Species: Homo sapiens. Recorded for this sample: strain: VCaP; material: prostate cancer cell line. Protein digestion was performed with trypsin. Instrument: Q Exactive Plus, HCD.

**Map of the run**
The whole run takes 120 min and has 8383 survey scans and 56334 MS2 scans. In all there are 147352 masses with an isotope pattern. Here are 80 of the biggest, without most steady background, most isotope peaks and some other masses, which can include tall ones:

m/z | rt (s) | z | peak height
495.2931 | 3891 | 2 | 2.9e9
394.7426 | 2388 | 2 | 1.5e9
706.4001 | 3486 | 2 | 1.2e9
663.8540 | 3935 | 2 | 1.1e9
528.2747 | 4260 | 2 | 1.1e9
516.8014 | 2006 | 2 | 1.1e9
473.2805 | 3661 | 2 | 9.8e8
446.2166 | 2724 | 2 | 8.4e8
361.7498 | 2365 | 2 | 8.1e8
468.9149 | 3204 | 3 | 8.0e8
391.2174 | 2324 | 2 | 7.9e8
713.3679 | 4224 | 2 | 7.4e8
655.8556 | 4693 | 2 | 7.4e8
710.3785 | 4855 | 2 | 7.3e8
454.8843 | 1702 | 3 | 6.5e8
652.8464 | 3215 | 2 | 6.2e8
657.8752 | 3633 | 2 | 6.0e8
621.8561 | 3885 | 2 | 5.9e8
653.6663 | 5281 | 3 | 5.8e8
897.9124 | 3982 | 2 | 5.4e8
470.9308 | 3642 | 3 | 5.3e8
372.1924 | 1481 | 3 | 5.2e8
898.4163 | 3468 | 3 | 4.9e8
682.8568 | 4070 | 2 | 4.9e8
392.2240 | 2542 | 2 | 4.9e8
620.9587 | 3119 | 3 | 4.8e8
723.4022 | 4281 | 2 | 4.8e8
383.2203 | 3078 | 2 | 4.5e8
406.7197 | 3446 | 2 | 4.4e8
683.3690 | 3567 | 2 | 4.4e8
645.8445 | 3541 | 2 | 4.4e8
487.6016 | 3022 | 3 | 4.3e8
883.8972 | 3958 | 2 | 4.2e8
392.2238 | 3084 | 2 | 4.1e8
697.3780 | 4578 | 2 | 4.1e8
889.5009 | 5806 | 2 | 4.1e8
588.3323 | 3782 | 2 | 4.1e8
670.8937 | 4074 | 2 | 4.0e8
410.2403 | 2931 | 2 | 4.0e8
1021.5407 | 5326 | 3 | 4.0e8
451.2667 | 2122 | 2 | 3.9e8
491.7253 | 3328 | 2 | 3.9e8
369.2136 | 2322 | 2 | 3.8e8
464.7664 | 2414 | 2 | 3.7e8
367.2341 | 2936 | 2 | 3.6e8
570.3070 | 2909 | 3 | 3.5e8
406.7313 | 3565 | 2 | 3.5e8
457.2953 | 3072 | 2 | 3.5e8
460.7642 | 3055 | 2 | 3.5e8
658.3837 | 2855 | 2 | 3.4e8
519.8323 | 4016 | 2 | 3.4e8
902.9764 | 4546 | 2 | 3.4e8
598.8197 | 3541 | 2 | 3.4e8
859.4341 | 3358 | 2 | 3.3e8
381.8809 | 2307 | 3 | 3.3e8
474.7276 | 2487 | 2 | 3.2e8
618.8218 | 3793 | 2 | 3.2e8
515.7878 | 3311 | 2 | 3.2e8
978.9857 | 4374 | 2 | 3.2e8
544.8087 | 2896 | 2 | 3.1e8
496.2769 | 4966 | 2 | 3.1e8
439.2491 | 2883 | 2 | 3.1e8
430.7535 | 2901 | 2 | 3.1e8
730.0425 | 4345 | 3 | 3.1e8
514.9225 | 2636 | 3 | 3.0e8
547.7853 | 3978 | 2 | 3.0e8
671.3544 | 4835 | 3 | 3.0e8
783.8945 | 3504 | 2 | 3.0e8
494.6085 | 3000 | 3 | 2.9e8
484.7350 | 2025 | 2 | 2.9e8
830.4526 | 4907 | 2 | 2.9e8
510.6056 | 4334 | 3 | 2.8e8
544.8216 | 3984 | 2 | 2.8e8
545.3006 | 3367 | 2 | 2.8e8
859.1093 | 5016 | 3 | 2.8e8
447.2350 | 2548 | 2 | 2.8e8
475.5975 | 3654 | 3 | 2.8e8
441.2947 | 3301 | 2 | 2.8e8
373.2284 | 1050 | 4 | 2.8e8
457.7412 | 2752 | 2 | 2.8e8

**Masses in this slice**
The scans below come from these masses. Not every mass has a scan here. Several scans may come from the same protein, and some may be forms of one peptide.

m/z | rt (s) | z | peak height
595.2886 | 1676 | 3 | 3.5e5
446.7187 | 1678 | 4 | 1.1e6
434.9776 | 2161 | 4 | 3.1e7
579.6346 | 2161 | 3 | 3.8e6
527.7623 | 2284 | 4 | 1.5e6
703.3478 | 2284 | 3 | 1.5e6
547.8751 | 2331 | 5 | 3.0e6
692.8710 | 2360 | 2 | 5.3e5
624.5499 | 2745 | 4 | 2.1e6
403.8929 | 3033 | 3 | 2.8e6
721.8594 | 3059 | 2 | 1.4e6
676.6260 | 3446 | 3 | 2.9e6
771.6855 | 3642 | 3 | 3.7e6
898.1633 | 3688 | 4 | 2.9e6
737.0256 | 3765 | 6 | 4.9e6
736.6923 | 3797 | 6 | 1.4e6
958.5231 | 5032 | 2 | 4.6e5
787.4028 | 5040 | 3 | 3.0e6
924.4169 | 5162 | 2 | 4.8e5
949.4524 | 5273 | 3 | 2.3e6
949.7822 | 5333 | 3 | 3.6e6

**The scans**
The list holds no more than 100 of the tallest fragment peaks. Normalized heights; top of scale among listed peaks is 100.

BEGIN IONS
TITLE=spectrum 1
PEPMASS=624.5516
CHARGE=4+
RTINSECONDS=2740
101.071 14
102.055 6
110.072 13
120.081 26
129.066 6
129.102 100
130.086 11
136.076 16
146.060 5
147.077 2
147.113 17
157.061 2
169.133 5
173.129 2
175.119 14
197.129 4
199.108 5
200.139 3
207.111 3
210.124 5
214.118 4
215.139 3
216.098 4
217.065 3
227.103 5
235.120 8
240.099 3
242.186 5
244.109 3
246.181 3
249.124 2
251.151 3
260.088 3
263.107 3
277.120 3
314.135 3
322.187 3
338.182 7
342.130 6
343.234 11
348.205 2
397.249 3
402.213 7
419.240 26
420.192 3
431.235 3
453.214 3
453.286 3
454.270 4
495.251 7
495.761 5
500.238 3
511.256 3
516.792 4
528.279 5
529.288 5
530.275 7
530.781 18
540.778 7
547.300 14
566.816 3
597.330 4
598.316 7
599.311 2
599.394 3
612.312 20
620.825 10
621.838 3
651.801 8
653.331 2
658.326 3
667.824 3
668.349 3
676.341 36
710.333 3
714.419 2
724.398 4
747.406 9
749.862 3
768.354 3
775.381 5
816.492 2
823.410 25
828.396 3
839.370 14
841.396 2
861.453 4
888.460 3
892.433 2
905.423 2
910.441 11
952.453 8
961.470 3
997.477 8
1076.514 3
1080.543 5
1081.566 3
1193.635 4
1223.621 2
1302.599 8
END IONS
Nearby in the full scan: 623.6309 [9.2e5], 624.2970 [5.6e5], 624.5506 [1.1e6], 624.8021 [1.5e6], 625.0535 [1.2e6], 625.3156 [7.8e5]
Plausible peptides:
* KAEAQPVHQAYQM(ox)SSFEQPFR [confident]
From: Zinc finger protein 148 (ZNF148, Q9UQR1)
Peak assignments:
* 676.341 = y5
* 419.240 = y3
* 120.081 = imm F
* 823.410 = y6
* 612.312 = b11^2
* 530.781 = b10^2
* 136.076 = imm Y
* 101.071 = imm Q
* 547.300 = y4
* 175.119 = y1
* 110.072 = imm H
* 910.441 = y7
* 997.477 = y8
* 402.213 = y3-NH3
* 530.275 = y4-NH3
* 102.055 = imm E
* 529.288 = y4-H2O
* 528.279 = b5
* 210.124 = y3^2
* 861.453 = b8
* 724.398 = b7
* 667.824 = b12-NH3^2
* 749.862 = b13^2
* 500.238 = b13^3
* 431.235 = b8^2
* 658.326 = y5-H2O
* 322.187 = y2
* 200.139 = b2
* 511.256 = b5-NH3
* 1223.621 = b11
* 892.433 = y7-H2O

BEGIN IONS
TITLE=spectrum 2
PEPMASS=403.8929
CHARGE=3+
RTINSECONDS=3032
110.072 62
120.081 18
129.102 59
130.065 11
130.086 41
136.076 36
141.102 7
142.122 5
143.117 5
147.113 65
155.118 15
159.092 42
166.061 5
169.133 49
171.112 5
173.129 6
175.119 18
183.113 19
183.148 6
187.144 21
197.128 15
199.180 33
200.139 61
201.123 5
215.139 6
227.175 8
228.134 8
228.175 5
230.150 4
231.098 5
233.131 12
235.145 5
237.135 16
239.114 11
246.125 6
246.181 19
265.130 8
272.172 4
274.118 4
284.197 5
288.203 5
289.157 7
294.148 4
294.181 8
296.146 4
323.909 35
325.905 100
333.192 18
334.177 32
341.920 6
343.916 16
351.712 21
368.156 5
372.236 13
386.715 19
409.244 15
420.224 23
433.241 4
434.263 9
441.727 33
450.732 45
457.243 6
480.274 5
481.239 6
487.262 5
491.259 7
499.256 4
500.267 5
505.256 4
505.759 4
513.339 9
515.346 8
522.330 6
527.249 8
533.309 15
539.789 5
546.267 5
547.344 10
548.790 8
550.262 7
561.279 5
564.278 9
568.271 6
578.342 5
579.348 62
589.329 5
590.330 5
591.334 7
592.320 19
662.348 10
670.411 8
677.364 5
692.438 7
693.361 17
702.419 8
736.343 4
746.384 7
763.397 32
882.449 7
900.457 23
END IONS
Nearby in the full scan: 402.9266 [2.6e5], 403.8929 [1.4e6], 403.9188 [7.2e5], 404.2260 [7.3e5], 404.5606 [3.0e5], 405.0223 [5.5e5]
Plausible peptides:
* LPVHTEISWK [confident]
From: Gem-associated protein 5 (GEMIN5, Q8TEQ6)
Peak assignments:
* 147.113 = y1
* 110.072 = imm H
* 129.102 = y1-H2O
* 450.732 = y7^2
* 159.092 = imm W
* 130.086 = y1-NH3
* 441.727 = y7-H2O^2
* 763.397 = y6
* 420.224 = y3
* 900.457 = y7
* 333.192 = y2
* 533.309 = y4
* 662.348 = y5
* 564.278 = internal PVHTE
* 548.790 = y9^2
* 882.449 = y7-H2O
* 491.259 = y8-H2O^2
* 481.239 = internal HTEI
* 183.148 = a2
* 677.364 = b6
* 539.789 = y9-H2O^2
* 500.267 = y8^2
* 368.156 = internal HTE
Apparently also in the isolation window: NLGLYVK (2+, m/z 403.74): b2 228.134, y2 246.181, y3 409.244, y4 522.330, y5 579.348, y6 692.438

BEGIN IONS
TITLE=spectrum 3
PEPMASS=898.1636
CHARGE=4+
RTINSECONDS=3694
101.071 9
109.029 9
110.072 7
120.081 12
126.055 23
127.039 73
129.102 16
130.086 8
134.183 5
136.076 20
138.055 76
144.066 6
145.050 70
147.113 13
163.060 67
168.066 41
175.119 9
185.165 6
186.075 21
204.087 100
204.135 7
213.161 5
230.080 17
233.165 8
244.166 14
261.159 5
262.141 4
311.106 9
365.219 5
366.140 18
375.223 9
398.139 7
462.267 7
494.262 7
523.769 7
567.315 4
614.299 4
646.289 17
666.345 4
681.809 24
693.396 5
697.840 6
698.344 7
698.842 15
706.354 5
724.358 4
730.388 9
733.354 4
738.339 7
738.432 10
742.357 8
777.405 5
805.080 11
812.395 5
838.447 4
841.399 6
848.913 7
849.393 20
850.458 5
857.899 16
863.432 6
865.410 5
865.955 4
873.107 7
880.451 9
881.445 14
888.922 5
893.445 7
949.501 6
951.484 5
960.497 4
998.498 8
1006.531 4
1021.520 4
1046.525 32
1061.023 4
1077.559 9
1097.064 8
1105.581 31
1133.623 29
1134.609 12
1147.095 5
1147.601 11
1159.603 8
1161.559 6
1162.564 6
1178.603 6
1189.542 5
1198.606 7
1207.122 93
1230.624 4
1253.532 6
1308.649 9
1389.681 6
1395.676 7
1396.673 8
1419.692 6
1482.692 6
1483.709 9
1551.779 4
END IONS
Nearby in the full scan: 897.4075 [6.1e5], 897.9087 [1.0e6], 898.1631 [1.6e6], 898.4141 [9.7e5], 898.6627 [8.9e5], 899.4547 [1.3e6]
Plausible peptides:
* FLTEVEKN(HexNAc2Hex6)ATALYHVEAFK with an M+1 precursor [fairly confident]
From: Multiple inositol polyphosphate phosphatase 1 (MINPP1, Q9UNW1)
Peak assignments:
* 204.087 = HexNAc
* 1207.122 = Y1^2
* 138.055 = HexNAc fragment
* 168.066 = HexNAc-2H2O
* 1105.581 = Y0^2
* 186.075 = HexNAc-H2O
* 136.076 = imm Y
* 366.140 = HexHexNAc
* 129.102 = y1-H2O
* 147.113 = y1
* 120.081 = imm F
* 805.080 = Y1^3
* 1077.559 = y9
* 1308.649 = Y2^2
* 730.388 = y6
* 233.165 = a2
* 130.086 = y1-NH3
* 494.262 = y4
* 110.072 = imm H
* 893.445 = y7
* 1389.681 = Y3^2
* 144.066 = HexNAc fragment
* 1178.603 = y10
* 261.159 = b2
* 365.219 = y3
* 1006.531 = y8

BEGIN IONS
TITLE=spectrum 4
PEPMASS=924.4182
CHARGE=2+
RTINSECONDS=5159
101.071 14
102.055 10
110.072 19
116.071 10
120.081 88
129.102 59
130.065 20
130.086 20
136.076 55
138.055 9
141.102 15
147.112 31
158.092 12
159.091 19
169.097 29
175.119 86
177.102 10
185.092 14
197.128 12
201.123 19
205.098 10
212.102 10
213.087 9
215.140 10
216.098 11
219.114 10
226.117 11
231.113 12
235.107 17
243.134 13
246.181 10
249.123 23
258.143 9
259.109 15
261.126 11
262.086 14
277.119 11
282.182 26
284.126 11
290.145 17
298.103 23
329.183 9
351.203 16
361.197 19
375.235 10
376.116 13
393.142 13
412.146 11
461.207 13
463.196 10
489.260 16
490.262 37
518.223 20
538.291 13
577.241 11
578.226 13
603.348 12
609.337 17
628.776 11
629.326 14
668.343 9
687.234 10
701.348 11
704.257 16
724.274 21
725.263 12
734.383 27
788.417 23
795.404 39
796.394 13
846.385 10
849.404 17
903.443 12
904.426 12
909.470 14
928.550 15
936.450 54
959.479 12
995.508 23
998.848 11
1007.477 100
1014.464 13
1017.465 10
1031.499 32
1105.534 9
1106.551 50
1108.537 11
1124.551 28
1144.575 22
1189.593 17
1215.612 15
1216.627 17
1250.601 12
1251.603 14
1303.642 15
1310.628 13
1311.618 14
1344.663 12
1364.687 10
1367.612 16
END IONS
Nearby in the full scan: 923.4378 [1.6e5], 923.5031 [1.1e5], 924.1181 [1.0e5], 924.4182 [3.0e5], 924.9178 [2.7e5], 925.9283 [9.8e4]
Plausible peptides:
* EFGFNM(ox)VASDMISLDR [confident]
From: N-acetylgalactosaminyltransferase 7 (GALNT7, Q86SF2)
Peak assignments:
* 1007.477 = y9
* 120.081 = imm F
* 175.119 = y1
* 936.450 = y8
* 1106.551 = y10
* 490.262 = y4
* 734.383 = y6
* 249.123 = a2
* 724.274 = b6-H2O
* 290.145 = y2
* 849.404 = y7
* 1189.593 = y11-CH4SO
* 1367.612 = y12
* 259.109 = b2-H2O
* 578.226 = b5-NH3
* 603.348 = y5
* 725.263 = b6-NH3
* 158.092 = y1-NH3
* 277.119 = b2
* 577.241 = b5-H2O
* 102.055 = a1
* 463.196 = b4-H2O
* 258.143 = internal VAS

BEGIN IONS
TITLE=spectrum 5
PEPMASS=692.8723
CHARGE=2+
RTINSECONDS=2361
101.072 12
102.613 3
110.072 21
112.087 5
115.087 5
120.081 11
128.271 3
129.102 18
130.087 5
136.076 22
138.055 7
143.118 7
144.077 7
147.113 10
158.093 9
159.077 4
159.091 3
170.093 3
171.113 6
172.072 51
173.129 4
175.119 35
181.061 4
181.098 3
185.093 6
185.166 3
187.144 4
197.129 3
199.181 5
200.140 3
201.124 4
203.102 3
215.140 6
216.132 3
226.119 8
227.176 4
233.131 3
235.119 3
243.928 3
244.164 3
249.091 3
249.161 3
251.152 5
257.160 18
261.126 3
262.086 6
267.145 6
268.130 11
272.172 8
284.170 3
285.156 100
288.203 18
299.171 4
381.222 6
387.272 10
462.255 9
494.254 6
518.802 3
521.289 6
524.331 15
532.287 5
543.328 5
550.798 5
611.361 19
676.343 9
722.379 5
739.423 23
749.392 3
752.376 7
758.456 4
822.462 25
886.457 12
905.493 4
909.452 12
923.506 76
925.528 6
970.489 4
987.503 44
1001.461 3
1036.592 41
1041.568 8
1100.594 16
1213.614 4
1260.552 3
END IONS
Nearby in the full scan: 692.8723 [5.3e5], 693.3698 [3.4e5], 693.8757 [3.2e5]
Plausible peptides:
* NGLITM(ox)QSHVIR [confident]
From: General transcription factor 3C polypeptide 1 (GTF3C1, Q12789)
Peak assignments:
* 285.156 = b3
* 923.506 = y8-CH4SO
* 172.072 = b2
* 987.503 = y8
* 1036.592 = y9-CH4SO
* 175.119 = y1
* 822.462 = y7-CH4SO
* 739.423 = y6
* 110.072 = imm H
* 611.361 = y5
* 288.203 = y2
* 257.160 = a3
* 1100.594 = y9
* 524.331 = y4
* 101.072 = imm Q
* 886.457 = y7
* 268.130 = b3-NH3
* 387.272 = y3
* 462.255 = y8-CH4SO^2
* 158.093 = y1-NH3
* 144.077 = a2
* 143.118 = internal GL-CO
* 171.113 = internal GL
* 215.140 = internal IT
* 494.254 = y8^2
* 267.145 = b3-H2O
* 199.181 = internal LI-CO
* 550.798 = y9^2
* 112.087 = imm R-NH3
* 227.176 = internal LI
* 187.144 = internal IT-CO
* 197.129 = internal IT-H2O
* 249.091 = internal TM(ox)
* 518.802 = y9-CH4SO^2

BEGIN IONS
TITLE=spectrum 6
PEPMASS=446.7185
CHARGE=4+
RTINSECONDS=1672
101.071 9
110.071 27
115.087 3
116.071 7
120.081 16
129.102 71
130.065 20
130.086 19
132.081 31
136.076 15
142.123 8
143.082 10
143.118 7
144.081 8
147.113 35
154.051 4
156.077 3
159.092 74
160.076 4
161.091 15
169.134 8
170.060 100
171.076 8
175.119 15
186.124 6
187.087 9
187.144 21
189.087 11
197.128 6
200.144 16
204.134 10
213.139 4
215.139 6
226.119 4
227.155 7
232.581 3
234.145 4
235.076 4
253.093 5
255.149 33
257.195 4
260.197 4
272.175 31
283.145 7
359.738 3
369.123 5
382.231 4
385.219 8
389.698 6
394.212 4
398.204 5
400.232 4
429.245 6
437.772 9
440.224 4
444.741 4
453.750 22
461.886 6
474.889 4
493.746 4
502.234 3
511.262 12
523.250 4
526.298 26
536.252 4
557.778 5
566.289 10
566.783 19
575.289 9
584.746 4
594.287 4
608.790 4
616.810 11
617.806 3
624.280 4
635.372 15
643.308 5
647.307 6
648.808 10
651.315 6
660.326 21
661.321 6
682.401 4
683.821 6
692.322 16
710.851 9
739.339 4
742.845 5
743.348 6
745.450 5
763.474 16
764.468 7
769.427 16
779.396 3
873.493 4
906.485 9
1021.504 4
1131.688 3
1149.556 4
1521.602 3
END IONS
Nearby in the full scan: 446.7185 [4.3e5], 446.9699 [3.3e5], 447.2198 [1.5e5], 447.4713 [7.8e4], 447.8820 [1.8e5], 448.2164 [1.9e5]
Plausible peptides:
* WLTSM(ox)QDHSRPPQGK [confident]
From: Gem-associated protein 5 (GEMIN5, Q8TEQ6)
Peak assignments:
* 159.092 = imm W
* 129.102 = y1-H2O
* 147.113 = y1
* 272.175 = a2
* 110.071 = imm H
* 526.298 = y5
* 453.750 = y8^2
* 660.326 = y12-CH4SO^2
* 566.783 = y10-NH3^2
* 130.086 = y1-NH3
* 769.427 = y7
* 692.322 = y12^2
* 511.262 = y9^2
* 616.810 = y11-CH4SO^2
* 204.134 = y2
* 566.289 = y10-H2O^2
* 648.808 = y11^2
* 906.485 = y8
* 575.289 = y10^2
* 101.071 = imm Q
* 710.851 = y13-CH4SO^2
* 385.219 = y7^2
* 429.245 = y4
* 683.821 = y12-NH3^2
* 743.348 = y13^2+i
* 186.124 = y2-H2O
* 461.886 = y12^3
* 742.845 = y13^2
* 682.401 = y6
* 1021.504 = y9
* 1149.556 = y10
* 444.741 = y8-H2O^2

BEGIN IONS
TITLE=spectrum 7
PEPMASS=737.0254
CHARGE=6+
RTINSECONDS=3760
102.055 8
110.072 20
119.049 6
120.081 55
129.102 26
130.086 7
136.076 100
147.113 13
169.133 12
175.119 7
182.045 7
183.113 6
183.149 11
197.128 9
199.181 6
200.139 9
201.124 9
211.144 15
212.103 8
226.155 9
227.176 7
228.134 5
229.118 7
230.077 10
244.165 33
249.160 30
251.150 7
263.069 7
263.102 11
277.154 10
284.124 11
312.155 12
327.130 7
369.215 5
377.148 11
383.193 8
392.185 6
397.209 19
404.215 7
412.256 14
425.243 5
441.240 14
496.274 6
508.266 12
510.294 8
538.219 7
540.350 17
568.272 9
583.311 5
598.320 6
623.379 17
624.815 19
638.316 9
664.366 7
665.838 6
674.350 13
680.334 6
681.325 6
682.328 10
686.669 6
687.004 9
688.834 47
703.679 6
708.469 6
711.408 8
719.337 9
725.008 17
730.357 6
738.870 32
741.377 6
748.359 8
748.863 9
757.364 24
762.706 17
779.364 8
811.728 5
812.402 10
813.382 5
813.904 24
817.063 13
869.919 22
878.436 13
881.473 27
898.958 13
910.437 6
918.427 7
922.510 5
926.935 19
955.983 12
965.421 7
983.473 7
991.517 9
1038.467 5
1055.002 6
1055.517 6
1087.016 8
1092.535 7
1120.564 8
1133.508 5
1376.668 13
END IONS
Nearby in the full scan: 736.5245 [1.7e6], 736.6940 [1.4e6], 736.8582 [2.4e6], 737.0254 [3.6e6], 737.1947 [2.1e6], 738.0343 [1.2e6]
Plausible peptides:
* IPVDASKPNPNDVEFDNLYLDM(ox)NGIIHPC(cam)THPEDKPAPK with an M+3 precursor [fairly confident]
From: 5'-3' exoribonuclease 2 (XRN2, Q9H0D6)
Peak assignments:
* 136.076 = imm Y
* 120.081 = imm F
* 688.834 = y12^2
* 244.165 = y2
* 738.870 = b14^2
* 249.160 = internal LY-CO
* 881.473 = y8
* 129.102 = y1-H2O
* 813.904 = y14^2
* 757.364 = y13^2
* 869.919 = b16^2
* 110.072 = imm H
* 624.815 = b12^2
* 926.935 = b17^2
* 725.008 = y19^3
* 540.350 = y5
* 762.706 = y20^3
* 211.144 = b2
* 441.240 = y8^2
* 412.256 = y4
* 898.958 = y16^2
* 1376.668 = y12
* 817.063 = y21^3
* 147.113 = y1
* 674.350 = b13^2
* 312.155 = internal PVD
* 955.983 = y17^2
* 169.133 = internal PV-CO
* 183.149 = a2
* 377.148 = internal FDN
* 263.102 = internal FD
* 277.154 = internal LY
* 230.077 = internal ND
* 812.402 = b15^2
* 201.124 = internal VE-CO
* 748.863 = y13-H2O^2+i
* 197.128 = internal PV
* 638.316 = internal PEDKPA
* 200.139 = internal NL-CO
* 226.155 = y2-H2O
* 687.004 = y18^3+i
* 383.193 = internal PVDA
* 711.408 = b7
* 102.055 = imm E
* 748.359 = y13-H2O^2
* 1087.016 = y19^2
* 212.103 = internal PN
* 327.130 = internal PND
* 229.118 = internal VE
* 130.086 = y1-NH3
* 983.473 = b18^2
* 251.150 = internal IH
* 227.176 = internal II
* 263.069 = internal DM(ox)
* 918.427 = b17-NH3^2
* 496.274 = b5
* 665.838 = b13-NH3^2
* 730.357 = b14-NH3^2
* 392.185 = internal YLD
* 199.181 = internal II-CO
* 686.669 = y18^3
* 598.320 = internal PVDASK
* 583.311 = b6
* 228.134 = internal NL
* 425.243 = b4

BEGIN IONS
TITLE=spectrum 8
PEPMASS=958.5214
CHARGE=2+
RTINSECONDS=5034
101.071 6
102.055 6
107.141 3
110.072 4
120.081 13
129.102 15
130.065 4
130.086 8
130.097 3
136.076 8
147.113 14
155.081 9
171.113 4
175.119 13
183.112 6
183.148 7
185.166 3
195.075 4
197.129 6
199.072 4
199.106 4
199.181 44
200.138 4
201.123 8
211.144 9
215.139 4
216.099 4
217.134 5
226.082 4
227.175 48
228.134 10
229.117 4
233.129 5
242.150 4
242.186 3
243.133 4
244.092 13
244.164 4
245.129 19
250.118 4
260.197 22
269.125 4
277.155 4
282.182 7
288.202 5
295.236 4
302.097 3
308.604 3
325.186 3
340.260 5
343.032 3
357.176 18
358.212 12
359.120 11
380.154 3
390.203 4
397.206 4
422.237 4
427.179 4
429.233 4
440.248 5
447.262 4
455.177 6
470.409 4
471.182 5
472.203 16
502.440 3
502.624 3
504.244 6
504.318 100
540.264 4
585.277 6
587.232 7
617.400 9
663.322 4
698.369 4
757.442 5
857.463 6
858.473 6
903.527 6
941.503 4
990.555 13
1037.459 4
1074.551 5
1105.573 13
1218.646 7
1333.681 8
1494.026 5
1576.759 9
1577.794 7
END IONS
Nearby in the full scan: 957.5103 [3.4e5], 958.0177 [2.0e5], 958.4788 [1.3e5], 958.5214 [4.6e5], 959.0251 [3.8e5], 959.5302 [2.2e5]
Plausible peptides:
* LIINEDLDSGTQIPFIK [confident]
From: Cotranscriptional regulator ARB2A (ARB2A, Q8WUF8)
Peak assignments:
* 504.318 = y4
* 227.175 = b2
* 199.181 = a2
* 260.197 = y2
* 245.129 = internal PF
* 357.176 = internal INE
* 472.203 = internal INED
* 129.102 = y1-H2O
* 147.113 = y1
* 1105.573 = y10
* 990.555 = y9
* 244.092 = internal NE
* 120.081 = imm F
* 358.212 = internal IPF
* 359.120 = internal NED
* 228.134 = internal IN
* 617.400 = y5
* 1576.759 = y14
* 211.144 = internal IP
* 201.123 = internal DL-CO
* 1333.681 = y12
* 130.086 = y1-NH3
* 183.148 = internal IP-CO
* 101.071 = imm Q
* 102.055 = imm E
* 903.527 = y8
* 217.134 = internal PF-CO
* 440.248 = internal TQIP
* 340.260 = b3
* 226.082 = internal NE-H2O
* 242.150 = internal QI
* 229.117 = internal DL
* 200.138 = internal IN-CO
* 216.099 = internal NE-CO
* 698.369 = b6
* 242.186 = y2-H2O

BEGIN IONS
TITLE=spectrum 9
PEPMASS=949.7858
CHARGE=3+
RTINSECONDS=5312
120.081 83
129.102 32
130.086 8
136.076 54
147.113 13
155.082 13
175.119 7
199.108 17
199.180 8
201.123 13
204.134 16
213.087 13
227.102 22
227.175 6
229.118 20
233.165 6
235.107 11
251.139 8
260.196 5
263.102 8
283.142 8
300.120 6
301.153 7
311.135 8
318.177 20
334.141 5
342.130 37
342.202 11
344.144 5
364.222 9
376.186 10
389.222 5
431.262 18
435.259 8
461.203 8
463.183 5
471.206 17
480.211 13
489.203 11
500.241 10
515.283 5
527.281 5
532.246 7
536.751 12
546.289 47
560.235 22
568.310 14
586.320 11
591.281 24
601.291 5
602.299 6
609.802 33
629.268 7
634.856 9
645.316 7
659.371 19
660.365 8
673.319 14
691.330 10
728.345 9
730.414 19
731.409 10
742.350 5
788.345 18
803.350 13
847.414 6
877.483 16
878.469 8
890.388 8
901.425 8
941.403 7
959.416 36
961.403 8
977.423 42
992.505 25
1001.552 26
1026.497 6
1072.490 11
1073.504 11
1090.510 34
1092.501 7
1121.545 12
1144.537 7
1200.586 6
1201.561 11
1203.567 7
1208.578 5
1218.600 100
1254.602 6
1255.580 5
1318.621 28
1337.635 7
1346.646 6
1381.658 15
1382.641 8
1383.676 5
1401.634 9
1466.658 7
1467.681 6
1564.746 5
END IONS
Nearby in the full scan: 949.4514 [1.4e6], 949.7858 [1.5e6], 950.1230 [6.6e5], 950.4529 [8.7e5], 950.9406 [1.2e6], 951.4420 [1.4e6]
Plausible peptides:
* KLM(ox)SDPDSSIIDFYPEDFAIDLNGK with an M+1 precursor [confident]
From: 5'-3' exoribonuclease 2 (XRN2, Q9H0D6)
Peak assignments:
* 1218.600 = y11
* 120.081 = imm F
* 136.076 = imm Y
* 546.289 = y5
* 977.423 = b9
* 342.130 = internal PED
* 959.416 = b9-H2O
* 1090.510 = b10
* 609.802 = y11^2
* 129.102 = y1-H2O
* 1318.621 = b12
* 992.505 = y9
* 591.281 = b5
* 227.102 = internal PE
* 560.235 = internal PEDFA
* 229.118 = internal ID
* 318.177 = y3
* 659.371 = y6
* 730.414 = y7
* 431.262 = y4
* 199.108 = internal PE-CO
* 877.483 = y8
* 204.134 = y2
* 1381.658 = y12
* 673.319 = internal PEDFAI
* 213.087 = internal DP
* 147.113 = y1
* 480.211 = b9-H2O^2
* 201.123 = internal SI
* 536.751 = b10-H2O^2
* 1121.545 = y10
* 235.107 = internal DF-CO
* 342.202 = internal IID
* 1072.490 = b10-H2O
* 376.186 = internal IDF
* 691.330 = y12^2
* 199.180 = internal II-CO
* 890.388 = b8
* 130.086 = y1-NH3
* 263.102 = internal DF
* 301.153 = y3-NH3
* 227.175 = internal II
* 300.120 = internal SDP
* 602.299 = b11^2
* 1200.586 = y11-H2O
* 389.222 = b3
* 334.141 = internal DFA
* 1564.746 = b14-CH4SO
* 601.291 = y11-NH3^2
* 527.281 = b5-CH4SO
* 463.183 = internal LM(ox)SD

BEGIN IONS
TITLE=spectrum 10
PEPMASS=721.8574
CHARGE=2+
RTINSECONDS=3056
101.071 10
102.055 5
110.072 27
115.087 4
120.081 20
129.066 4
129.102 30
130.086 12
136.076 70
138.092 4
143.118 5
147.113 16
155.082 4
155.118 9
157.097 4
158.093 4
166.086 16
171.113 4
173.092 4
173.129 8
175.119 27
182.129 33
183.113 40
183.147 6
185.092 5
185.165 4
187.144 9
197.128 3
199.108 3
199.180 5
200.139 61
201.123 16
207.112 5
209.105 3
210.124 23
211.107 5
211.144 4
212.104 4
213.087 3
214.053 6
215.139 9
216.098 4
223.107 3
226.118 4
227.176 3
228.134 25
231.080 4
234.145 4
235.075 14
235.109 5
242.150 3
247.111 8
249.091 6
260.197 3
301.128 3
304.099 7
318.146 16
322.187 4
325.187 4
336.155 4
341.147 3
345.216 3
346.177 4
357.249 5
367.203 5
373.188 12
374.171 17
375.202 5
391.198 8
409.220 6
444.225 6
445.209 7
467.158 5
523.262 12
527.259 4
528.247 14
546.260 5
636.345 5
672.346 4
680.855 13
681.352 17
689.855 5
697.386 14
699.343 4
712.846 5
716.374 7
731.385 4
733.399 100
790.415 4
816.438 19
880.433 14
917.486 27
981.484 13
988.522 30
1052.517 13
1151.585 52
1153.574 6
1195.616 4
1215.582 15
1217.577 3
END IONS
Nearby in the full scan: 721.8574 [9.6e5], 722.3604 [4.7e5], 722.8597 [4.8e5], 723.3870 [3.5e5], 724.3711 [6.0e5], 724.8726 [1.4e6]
Plausible peptides:
* QVYATM(ox)PINSFR [confident]
From: Zinc finger protein 148 (ZNF148, Q9UQR1)
Peak assignments:
* 733.399 = y6
* 136.076 = imm Y
* 200.139 = a2
* 1151.585 = y10-CH4SO
* 988.522 = y9-CH4SO
* 917.486 = y8-CH4SO
* 175.119 = y1
* 228.134 = b2
* 210.124 = b2-H2O
* 120.081 = imm F
* 816.438 = y7-CH4SO
* 374.171 = b3-NH3
* 318.146 = internal YAT-H2O
* 1215.582 = y10
* 880.433 = y7
* 981.484 = y8
* 1052.517 = y9
* 523.262 = y4
* 373.188 = b3-H2O
* 101.071 = a1
* 391.198 = b3
* 716.374 = y6-NH3
* 445.209 = b4-NH3
* 444.225 = b4-H2O
* 409.220 = y3
* 249.091 = internal TM(ox)
* 183.147 = internal PI-CO
* 235.109 = internal YA
* 207.112 = internal YA-CO
* 546.260 = b5-NH3
* 367.203 = y6^2
* 211.107 = b2-NH3
* 636.345 = y5
* 712.846 = parent-H2O^2
* 689.855 = parent-CH4SO^2
* 155.082 = internal AT-H2O
* 336.155 = internal YAT
* 158.093 = y1-NH3
* 325.187 = internal PIN
* 322.187 = y2
* 231.080 = internal TM(ox)-H2O
* 173.092 = internal AT
* 211.144 = internal PI

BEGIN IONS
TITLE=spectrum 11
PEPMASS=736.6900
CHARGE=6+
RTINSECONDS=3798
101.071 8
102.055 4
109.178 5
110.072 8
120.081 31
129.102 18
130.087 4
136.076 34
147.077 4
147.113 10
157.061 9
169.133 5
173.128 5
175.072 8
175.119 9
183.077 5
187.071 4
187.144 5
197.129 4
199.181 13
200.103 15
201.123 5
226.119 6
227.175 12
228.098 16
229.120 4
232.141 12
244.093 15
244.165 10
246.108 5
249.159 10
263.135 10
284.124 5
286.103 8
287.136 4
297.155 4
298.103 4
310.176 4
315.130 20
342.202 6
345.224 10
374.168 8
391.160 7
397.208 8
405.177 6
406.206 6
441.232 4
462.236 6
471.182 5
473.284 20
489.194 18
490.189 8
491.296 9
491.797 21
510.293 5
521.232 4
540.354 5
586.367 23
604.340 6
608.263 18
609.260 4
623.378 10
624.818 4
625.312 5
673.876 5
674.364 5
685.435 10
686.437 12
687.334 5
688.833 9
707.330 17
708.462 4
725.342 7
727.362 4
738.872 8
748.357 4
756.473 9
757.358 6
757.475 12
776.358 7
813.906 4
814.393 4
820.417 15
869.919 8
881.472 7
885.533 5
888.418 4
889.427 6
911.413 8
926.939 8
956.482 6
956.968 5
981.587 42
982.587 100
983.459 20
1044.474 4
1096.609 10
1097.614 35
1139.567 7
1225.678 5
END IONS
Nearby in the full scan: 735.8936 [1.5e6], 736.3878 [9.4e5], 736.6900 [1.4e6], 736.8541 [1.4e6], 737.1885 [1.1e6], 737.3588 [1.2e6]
Plausible peptides:
* IPVDASKPNPNDVEFDNLYLDM(ox)N(deam)GIIHPC(cam)THPEDKPAPK [leaning]
* IPVDASKPNPNDVEFDNLYLDM(ox)NGIIHPC(cam)THPEDKPAPK with an M+1 precursor [doubtful]
From: 5'-3' exoribonuclease 2 (XRN2, Q9H0D6), if the peptide is right
Peak assignments (first sequence):
* 136.076 = imm Y
* 120.081 = imm F
* 129.102 = y1-H2O
* 244.165 = y2
* 147.113 = y1
* 688.833 = y12^2
* 110.072 = imm H
* 738.872 = b14^2
* 869.919 = b16^2
* 926.939 = b17^2
* 881.472 = y8
* 725.342 = y19^3
* 757.358 = y13^2
* 956.482 = y17^2
* 540.354 = y5
* 748.357 = y13-H2O^2
* 102.055 = imm E
* 624.818 = b12^2
* 130.087 = y1-NH3
* 813.906 = y14^2

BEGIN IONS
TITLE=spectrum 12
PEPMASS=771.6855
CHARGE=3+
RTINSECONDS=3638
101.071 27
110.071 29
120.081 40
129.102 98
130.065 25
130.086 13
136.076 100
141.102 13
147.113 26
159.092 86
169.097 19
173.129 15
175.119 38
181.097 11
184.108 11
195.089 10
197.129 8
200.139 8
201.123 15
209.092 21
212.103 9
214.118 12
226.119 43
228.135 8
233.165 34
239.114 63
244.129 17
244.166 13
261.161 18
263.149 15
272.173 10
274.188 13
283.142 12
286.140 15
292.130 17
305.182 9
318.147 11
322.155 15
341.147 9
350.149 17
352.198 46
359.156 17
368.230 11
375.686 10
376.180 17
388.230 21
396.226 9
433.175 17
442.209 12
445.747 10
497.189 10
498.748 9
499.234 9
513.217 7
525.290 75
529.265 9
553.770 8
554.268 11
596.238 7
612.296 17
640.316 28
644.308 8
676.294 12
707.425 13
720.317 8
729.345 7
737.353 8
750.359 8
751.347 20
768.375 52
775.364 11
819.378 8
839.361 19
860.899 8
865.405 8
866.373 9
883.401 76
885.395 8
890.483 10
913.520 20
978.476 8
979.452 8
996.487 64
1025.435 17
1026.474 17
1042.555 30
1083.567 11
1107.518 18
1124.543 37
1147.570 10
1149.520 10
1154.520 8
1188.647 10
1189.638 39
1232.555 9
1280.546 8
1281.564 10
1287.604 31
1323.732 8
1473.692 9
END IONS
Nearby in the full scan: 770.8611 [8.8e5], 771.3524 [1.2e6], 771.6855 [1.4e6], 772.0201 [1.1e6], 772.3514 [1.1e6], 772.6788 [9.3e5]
Plausible peptides:
* DKDGLM(ox)YWYQLDQDHNVR with an M+1 precursor [confident]
From: Remodeling and spacing factor 1 (RSF1, Q96T23)
Peak assignments:
* 136.076 = imm Y
* 159.092 = imm W
* 883.401 = y7
* 525.290 = y4
* 996.487 = y8
* 768.375 = y6
* 226.119 = b2-H2O
* 175.119 = y1
* 1124.543 = y9
* 1287.604 = y10
* 110.071 = imm H
* 640.316 = y5
* 101.071 = imm Q
* 388.230 = y3
* 751.347 = y6-NH3
* 839.361 = b7
* 1107.518 = y9-NH3
* 359.156 = b3
* 1025.435 = b8
* 350.149 = internal YW
* 244.129 = b2
* 376.180 = y6-NH3^2
* 433.175 = internal DGLM(ox)
* 292.130 = internal YQ
* 612.296 = b6-CH4SO
* 286.140 = internal DGL
* 263.149 = y4^2
* 322.155 = internal YW-CO
* 274.188 = y2
* 676.294 = b6
* 442.209 = y7^2
* 214.118 = internal NV
* 775.364 = b7-CH4SO
* 554.268 = y9-NH3^2
* 318.147 = internal GLM(ox)
* 497.189 = internal M(ox)YW
* 375.686 = y6-H2O^2
* 341.147 = b3-H2O
* 498.748 = y8^2
* 1473.692 = y11
* 866.373 = y7-NH3
* 529.265 = b5
* 750.359 = y6-H2O
* 644.308 = y10^2
* 979.452 = y8-NH3
* 737.353 = y11^2
* 978.476 = y8-H2O
* 553.770 = y9-H2O^2
* 513.217 = internal YWY

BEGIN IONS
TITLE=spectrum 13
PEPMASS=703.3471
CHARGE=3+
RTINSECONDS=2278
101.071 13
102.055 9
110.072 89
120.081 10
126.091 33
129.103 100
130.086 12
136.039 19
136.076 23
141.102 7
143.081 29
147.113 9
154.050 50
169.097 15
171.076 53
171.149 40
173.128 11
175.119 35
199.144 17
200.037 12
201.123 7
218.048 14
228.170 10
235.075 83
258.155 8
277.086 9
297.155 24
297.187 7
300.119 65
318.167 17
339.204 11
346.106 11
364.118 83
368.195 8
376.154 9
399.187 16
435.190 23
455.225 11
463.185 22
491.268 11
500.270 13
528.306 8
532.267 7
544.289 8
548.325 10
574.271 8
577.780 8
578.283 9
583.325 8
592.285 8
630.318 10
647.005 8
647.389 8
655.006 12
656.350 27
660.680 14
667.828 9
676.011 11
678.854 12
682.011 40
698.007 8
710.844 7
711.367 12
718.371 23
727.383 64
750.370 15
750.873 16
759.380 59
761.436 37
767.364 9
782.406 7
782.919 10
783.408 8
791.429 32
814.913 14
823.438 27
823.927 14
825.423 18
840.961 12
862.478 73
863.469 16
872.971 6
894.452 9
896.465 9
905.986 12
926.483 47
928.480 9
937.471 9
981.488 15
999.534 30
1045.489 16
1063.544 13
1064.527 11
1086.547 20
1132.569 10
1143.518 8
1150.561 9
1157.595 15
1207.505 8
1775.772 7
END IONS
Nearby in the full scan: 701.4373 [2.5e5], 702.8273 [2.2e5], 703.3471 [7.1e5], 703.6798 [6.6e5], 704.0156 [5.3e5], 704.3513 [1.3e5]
Plausible peptides:
* SM(ox)EVKPAQASHTNYLLM(ox)R [confident]
From: General transcription factor 3C polypeptide 1 (GTF3C1, Q12789)
Peak assignments:
* 110.072 = imm H
* 235.075 = b2
* 364.118 = b3
* 862.478 = y7-CH4SO
* 300.119 = b3-CH4SO
* 759.380 = b7
* 171.076 = b2-CH4SO
* 926.483 = y7
* 682.011 = parent-CH4SO^3
* 175.119 = y1
* 791.429 = y14-CH4SO^2
* 999.534 = y8-CH4SO
* 823.438 = y14^2
* 297.155 = internal PAQ
* 435.190 = a4
* 136.076 = imm Y
* 463.185 = b4
* 825.423 = y6
* 1045.489 = b10
* 750.873 = y13-NH3^2
* 399.187 = b4-CH4SO
* 750.370 = y13-H2O^2
* 814.913 = y14-NH3^2
* 1063.544 = y8
* 101.071 = imm Q
* 500.270 = y8-CH4SO^2
* 678.854 = y12-CH4SO^2
* 840.961 = y15-CH4SO^2
* 455.225 = y7-NH3^2
* 346.106 = b3-H2O
* 1132.569 = y9-H2O
* 548.325 = y4
* 1150.561 = y9
* 102.055 = imm E
* 928.480 = y16-H2O^2
* 376.154 = internal M(ox)EV
* 937.471 = y16^2
* 592.285 = internal PAQASH
* 647.389 = y5-CH4SO
* 258.155 = y2-CH4SO
* 368.195 = internal PAQA
* 710.844 = y12^2
* 532.267 = y8^2
* 872.971 = y15^2

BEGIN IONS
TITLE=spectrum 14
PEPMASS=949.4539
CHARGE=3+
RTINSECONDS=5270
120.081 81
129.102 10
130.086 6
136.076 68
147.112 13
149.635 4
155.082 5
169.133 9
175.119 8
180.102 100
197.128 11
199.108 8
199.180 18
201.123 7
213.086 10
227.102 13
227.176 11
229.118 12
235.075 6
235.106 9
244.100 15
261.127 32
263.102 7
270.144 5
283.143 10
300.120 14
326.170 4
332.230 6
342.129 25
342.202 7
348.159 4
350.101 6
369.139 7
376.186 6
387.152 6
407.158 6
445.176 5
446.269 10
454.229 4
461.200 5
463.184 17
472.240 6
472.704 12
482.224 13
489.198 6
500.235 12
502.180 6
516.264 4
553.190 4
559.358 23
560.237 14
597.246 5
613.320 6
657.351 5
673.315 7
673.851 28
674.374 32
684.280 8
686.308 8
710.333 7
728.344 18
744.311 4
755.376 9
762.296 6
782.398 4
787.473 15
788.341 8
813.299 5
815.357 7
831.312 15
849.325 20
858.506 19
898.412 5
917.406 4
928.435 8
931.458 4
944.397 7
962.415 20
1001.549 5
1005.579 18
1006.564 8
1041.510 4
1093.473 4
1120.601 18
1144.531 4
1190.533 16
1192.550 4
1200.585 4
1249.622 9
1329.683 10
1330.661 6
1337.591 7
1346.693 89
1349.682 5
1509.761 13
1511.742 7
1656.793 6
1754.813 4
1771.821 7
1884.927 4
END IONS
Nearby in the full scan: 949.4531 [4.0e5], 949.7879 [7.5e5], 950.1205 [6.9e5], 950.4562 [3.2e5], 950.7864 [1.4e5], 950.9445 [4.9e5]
Plausible peptides:
* LM(ox)SDPDSSIIDFYPEDFAIDLNGKK [confident]
From: 5'-3' exoribonuclease 2 (XRN2, Q9H0D6)
Peak assignments:
* 1346.693 = y12
* 120.081 = imm F
* 136.076 = imm Y
* 674.374 = y6
* 261.127 = b2
* 673.851 = y12^2
* 342.129 = internal PED
* 559.358 = y5
* 962.415 = b9
* 849.325 = b8
* 858.506 = y8
* 199.180 = internal II-CO
* 1120.601 = y10
* 1005.579 = y9
* 463.184 = b4
* 1190.533 = b11
* 787.473 = y7
* 831.312 = b8-H2O
* 560.237 = b5
* 300.120 = internal SDP
* 1509.761 = y13
* 227.102 = internal PE
* 147.112 = y1
* 500.235 = internal PDSSI
* 229.118 = internal ID
* 227.176 = internal II
* 197.128 = b2-CH4SO
* 129.102 = y1-H2O
* 446.269 = y4
* 213.086 = internal DP
* 1329.683 = y12-NH3
* 235.106 = internal DF-CO
* 1249.622 = y11
* 755.376 = y13^2
* 199.108 = internal PE-CO
* 944.397 = b9-H2O
* 201.123 = internal SI
* 1771.821 = y15
* 263.102 = internal DF
* 1337.591 = b12
* 673.315 = internal PEDFAI
* 342.202 = internal IID
* 376.186 = internal IDF
* 235.075 = internal M(ox)S
* 613.320 = internal PDSSII
* 130.086 = y1-NH3
* 350.101 = internal M(ox)SD
* 332.230 = y3
* 762.296 = b7
* 387.152 = internal PDSS
* 489.198 = internal PEDF
* 445.176 = b4-H2O
* 898.412 = b9-CH4SO
* 657.351 = y6-NH3
* 348.159 = b3
* 1884.927 = y16
* 1754.813 = y15-NH3

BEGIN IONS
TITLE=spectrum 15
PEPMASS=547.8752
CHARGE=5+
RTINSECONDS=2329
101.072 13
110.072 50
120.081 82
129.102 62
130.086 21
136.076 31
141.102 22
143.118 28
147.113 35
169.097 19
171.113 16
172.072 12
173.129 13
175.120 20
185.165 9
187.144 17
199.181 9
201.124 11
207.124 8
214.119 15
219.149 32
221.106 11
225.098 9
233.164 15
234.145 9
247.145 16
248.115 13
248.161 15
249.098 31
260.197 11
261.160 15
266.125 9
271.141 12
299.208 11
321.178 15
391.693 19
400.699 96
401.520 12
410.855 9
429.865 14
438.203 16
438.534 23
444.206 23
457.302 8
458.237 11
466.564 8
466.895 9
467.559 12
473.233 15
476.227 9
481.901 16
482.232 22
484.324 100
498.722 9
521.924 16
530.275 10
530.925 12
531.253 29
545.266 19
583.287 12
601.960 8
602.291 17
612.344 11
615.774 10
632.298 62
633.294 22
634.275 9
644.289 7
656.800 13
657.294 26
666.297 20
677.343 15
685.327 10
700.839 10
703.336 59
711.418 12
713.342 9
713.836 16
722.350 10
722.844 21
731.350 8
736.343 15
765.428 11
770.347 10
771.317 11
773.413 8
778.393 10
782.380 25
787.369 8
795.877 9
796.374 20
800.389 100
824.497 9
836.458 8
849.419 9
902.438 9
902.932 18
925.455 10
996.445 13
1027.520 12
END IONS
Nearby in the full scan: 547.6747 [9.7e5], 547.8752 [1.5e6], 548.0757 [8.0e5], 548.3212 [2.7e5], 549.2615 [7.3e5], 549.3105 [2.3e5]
Plausible peptides:
* QHQGAEHPQPHTLFVGGLPASSHSSK with an M+1 precursor [fairly confident]
From: Laminin subunit alpha-5 (LAMA5, O15230)
Peak assignments:
* 800.389 = y8
* 400.699 = y8^2
* 120.081 = imm F
* 632.298 = y6
* 129.102 = y1-H2O
* 703.336 = y7
* 110.072 = imm H
* 147.113 = y1
* 219.149 = internal FV-CO
* 249.098 = b2-NH3
* 143.118 = internal GL-CO
* 782.380 = y8-H2O
* 141.102 = internal PA-CO
* 130.086 = y1-NH3
* 722.844 = b13-NH3^2
* 666.297 = b12-NH3^2
* 796.374 = b14-NH3^2
* 391.693 = y8-H2O^2
* 169.097 = internal PA
* 545.266 = y5
* 902.932 = b17-NH3^2
* 171.113 = internal GL
* 247.145 = internal FV
* 261.160 = internal LF
* 321.178 = y3
* 233.164 = internal LF-CO
* 214.119 = internal VGG
* 248.115 = b2-H2O
* 101.072 = a1
* 1027.520 = y11
* 458.237 = y4
* 221.106 = y4-NH3^2
* 771.317 = b7-NH3
* 685.327 = y7-H2O
* 722.350 = b13-H2O^2
* 615.774 = b11-NH3^2
* 902.438 = b17-H2O^2
* 225.098 = internal SH
* 795.877 = b14-H2O^2
* 234.145 = y2
* 498.722 = b9-NH3^2
* 266.125 = b2
* 731.350 = b13^2

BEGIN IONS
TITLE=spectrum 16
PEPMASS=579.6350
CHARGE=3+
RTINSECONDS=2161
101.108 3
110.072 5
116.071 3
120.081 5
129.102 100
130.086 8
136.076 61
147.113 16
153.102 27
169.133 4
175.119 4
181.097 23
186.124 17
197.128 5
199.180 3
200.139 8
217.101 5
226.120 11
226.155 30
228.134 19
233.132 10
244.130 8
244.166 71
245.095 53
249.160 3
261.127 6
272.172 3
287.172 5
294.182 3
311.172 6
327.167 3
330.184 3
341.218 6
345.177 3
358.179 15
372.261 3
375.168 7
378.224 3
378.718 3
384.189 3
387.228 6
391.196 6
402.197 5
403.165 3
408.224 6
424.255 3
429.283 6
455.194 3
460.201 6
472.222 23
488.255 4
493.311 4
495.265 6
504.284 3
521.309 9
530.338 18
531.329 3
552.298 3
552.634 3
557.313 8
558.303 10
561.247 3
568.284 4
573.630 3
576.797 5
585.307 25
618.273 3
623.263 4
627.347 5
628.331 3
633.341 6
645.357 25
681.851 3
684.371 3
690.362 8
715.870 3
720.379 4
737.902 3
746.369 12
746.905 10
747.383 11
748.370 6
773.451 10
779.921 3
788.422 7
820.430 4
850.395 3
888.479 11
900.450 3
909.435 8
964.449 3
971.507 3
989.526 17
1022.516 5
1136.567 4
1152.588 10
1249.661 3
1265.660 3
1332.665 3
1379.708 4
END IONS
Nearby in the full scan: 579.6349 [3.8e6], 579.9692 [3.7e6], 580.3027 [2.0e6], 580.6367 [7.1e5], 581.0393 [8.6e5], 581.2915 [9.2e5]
Plausible peptides:
* PM(ox)INLYTDKDTGKPK [confident]
From: TATA-binding protein-associated factor 2N (TAF15, Q92804)
Peak assignments:
* 129.102 = y1-H2O
* 244.166 = y2
* 136.076 = imm Y
* 245.095 = b2
* 226.155 = y2-H2O
* 645.357 = y6
* 585.307 = b5
* 181.097 = b2-CH4SO
* 472.222 = b4
* 228.134 = internal IN
* 186.124 = internal GK
* 989.526 = y9
* 147.113 = y1
* 358.179 = b3
* 888.479 = y8
* 773.451 = y7
* 558.303 = parent-CH4SO^3
* 233.132 = internal M(ox)I-CO
* 746.905 = y13^2
* 1152.588 = y10
* 521.309 = b5-CH4SO
* 200.139 = internal IN-CO
* 557.313 = a5
* 130.086 = y1-NH3
* 690.362 = y12^2
* 244.130 = internal DK
* 375.168 = internal M(ox)IN
* 391.196 = internal NLY
* 633.341 = y11^2
* 341.218 = internal INL
* 408.224 = b4-CH4SO
* 261.127 = internal M(ox)I
* 495.265 = y9^2
* 460.201 = internal TDKD
* 387.228 = y7^2
* 429.283 = y4
* 748.370 = b6
* 576.797 = y10^2
* 287.172 = internal TGK
* 627.347 = y6-H2O
* 402.197 = internal KDTG
* 217.101 = a2
* 568.284 = b5-NH3
* 1379.708 = y12
* 488.255 = internal M(ox)INL
* 720.379 = a6
* 504.284 = internal INLY
* 573.630 = parent-H2O^3
* 455.194 = b4-NH3
* 327.167 = internal TDK-H2O
* 330.184 = a3
* 971.507 = y9-H2O
* 900.450 = b8-CH4SO
* 681.851 = y12-NH3^2
* 628.331 = y6-NH3
* 737.902 = y13-H2O^2
* 101.108 = imm K
* 372.261 = y3
* 964.449 = b8
* 345.177 = internal TDK
* 294.182 = b3-CH4SO
* 378.224 = y7-H2O^2
* 378.718 = y7-NH3^2
* 684.371 = b6-CH4SO

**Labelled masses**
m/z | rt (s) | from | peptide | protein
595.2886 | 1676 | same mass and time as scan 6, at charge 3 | WLTSM(ox)QDHSRPPQGK | GEMIN5
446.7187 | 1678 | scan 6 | WLTSM(ox)QDHSRPPQGK | GEMIN5
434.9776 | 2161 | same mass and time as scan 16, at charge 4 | PM(ox)INLYTDKDTGKPK | TAF15
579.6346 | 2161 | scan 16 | PM(ox)INLYTDKDTGKPK | TAF15
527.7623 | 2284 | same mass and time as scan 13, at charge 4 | SM(ox)EVKPAQASHTNYLLM(ox)R | GTF3C1
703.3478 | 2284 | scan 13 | SM(ox)EVKPAQASHTNYLLM(ox)R | GTF3C1
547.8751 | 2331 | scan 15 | QHQGAEHPQPHTLFVGGLPASSHSSK with an M+1 precursor | LAMA5
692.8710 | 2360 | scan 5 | NGLITM(ox)QSHVIR | GTF3C1
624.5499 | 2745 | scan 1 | KAEAQPVHQAYQM(ox)SSFEQPFR | ZNF148
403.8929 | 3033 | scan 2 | LPVHTEISWK | GEMIN5
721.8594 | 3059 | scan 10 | QVYATM(ox)PINSFR | ZNF148
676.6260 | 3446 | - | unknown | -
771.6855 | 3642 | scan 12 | DKDGLM(ox)YWYQLDQDHNVR with an M+1 precursor | RSF1
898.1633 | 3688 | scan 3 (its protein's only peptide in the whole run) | FLTEVEKN(HexNAc2Hex6)ATALYHVEAFK with an M+1 precursor | MINPP1 (rests on one peptide)
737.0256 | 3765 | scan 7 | IPVDASKPNPNDVEFDNLYLDM(ox)NGIIHPC(cam)THPEDKPAPK with an M+3 precursor | XRN2
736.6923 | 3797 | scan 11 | IPVDASKPNPNDVEFDNLYLDM(ox)N(deam)GIIHPC(cam)THPEDKPAPK (uncertain) | XRN2, if the peptide is right
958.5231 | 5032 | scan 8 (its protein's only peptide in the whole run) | LIINEDLDSGTQIPFIK | ARB2A (rests on one peptide)
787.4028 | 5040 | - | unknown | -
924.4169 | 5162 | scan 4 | EFGFNM(ox)VASDMISLDR | GALNT7
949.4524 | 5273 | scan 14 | LM(ox)SDPDSSIIDFYPEDFAIDLNGKK | XRN2
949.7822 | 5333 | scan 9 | KLM(ox)SDPDSSIIDFYPEDFAIDLNGK with an M+1 precursor | XRN2

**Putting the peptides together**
- Scans 1 and 10: 2 peptides of Zinc finger protein 148 (ZNF148, Q9UQR1). These scans cover residues 649-660 and 714-734 of its 794 residues.
- Scans 2 and 6: 2 peptides of Gem-associated protein 5 (GEMIN5, Q8TEQ6). These scans cover residues 536-545 and 710-724 of its 1508 residues.
- Scans 5 and 13: 2 peptides of General transcription factor 3C polypeptide 1 (GTF3C1, Q12789). These scans cover residues 219-230 and 1632-1649 of its 2109 residues.
- Scans 7, 9 and 14: 3 peptides of 5'-3' exoribonuclease 2 (XRN2, Q9H0D6). These scans cover residues 34-72 and 616-641 of its 950 residues. Scan 11 may belong here too.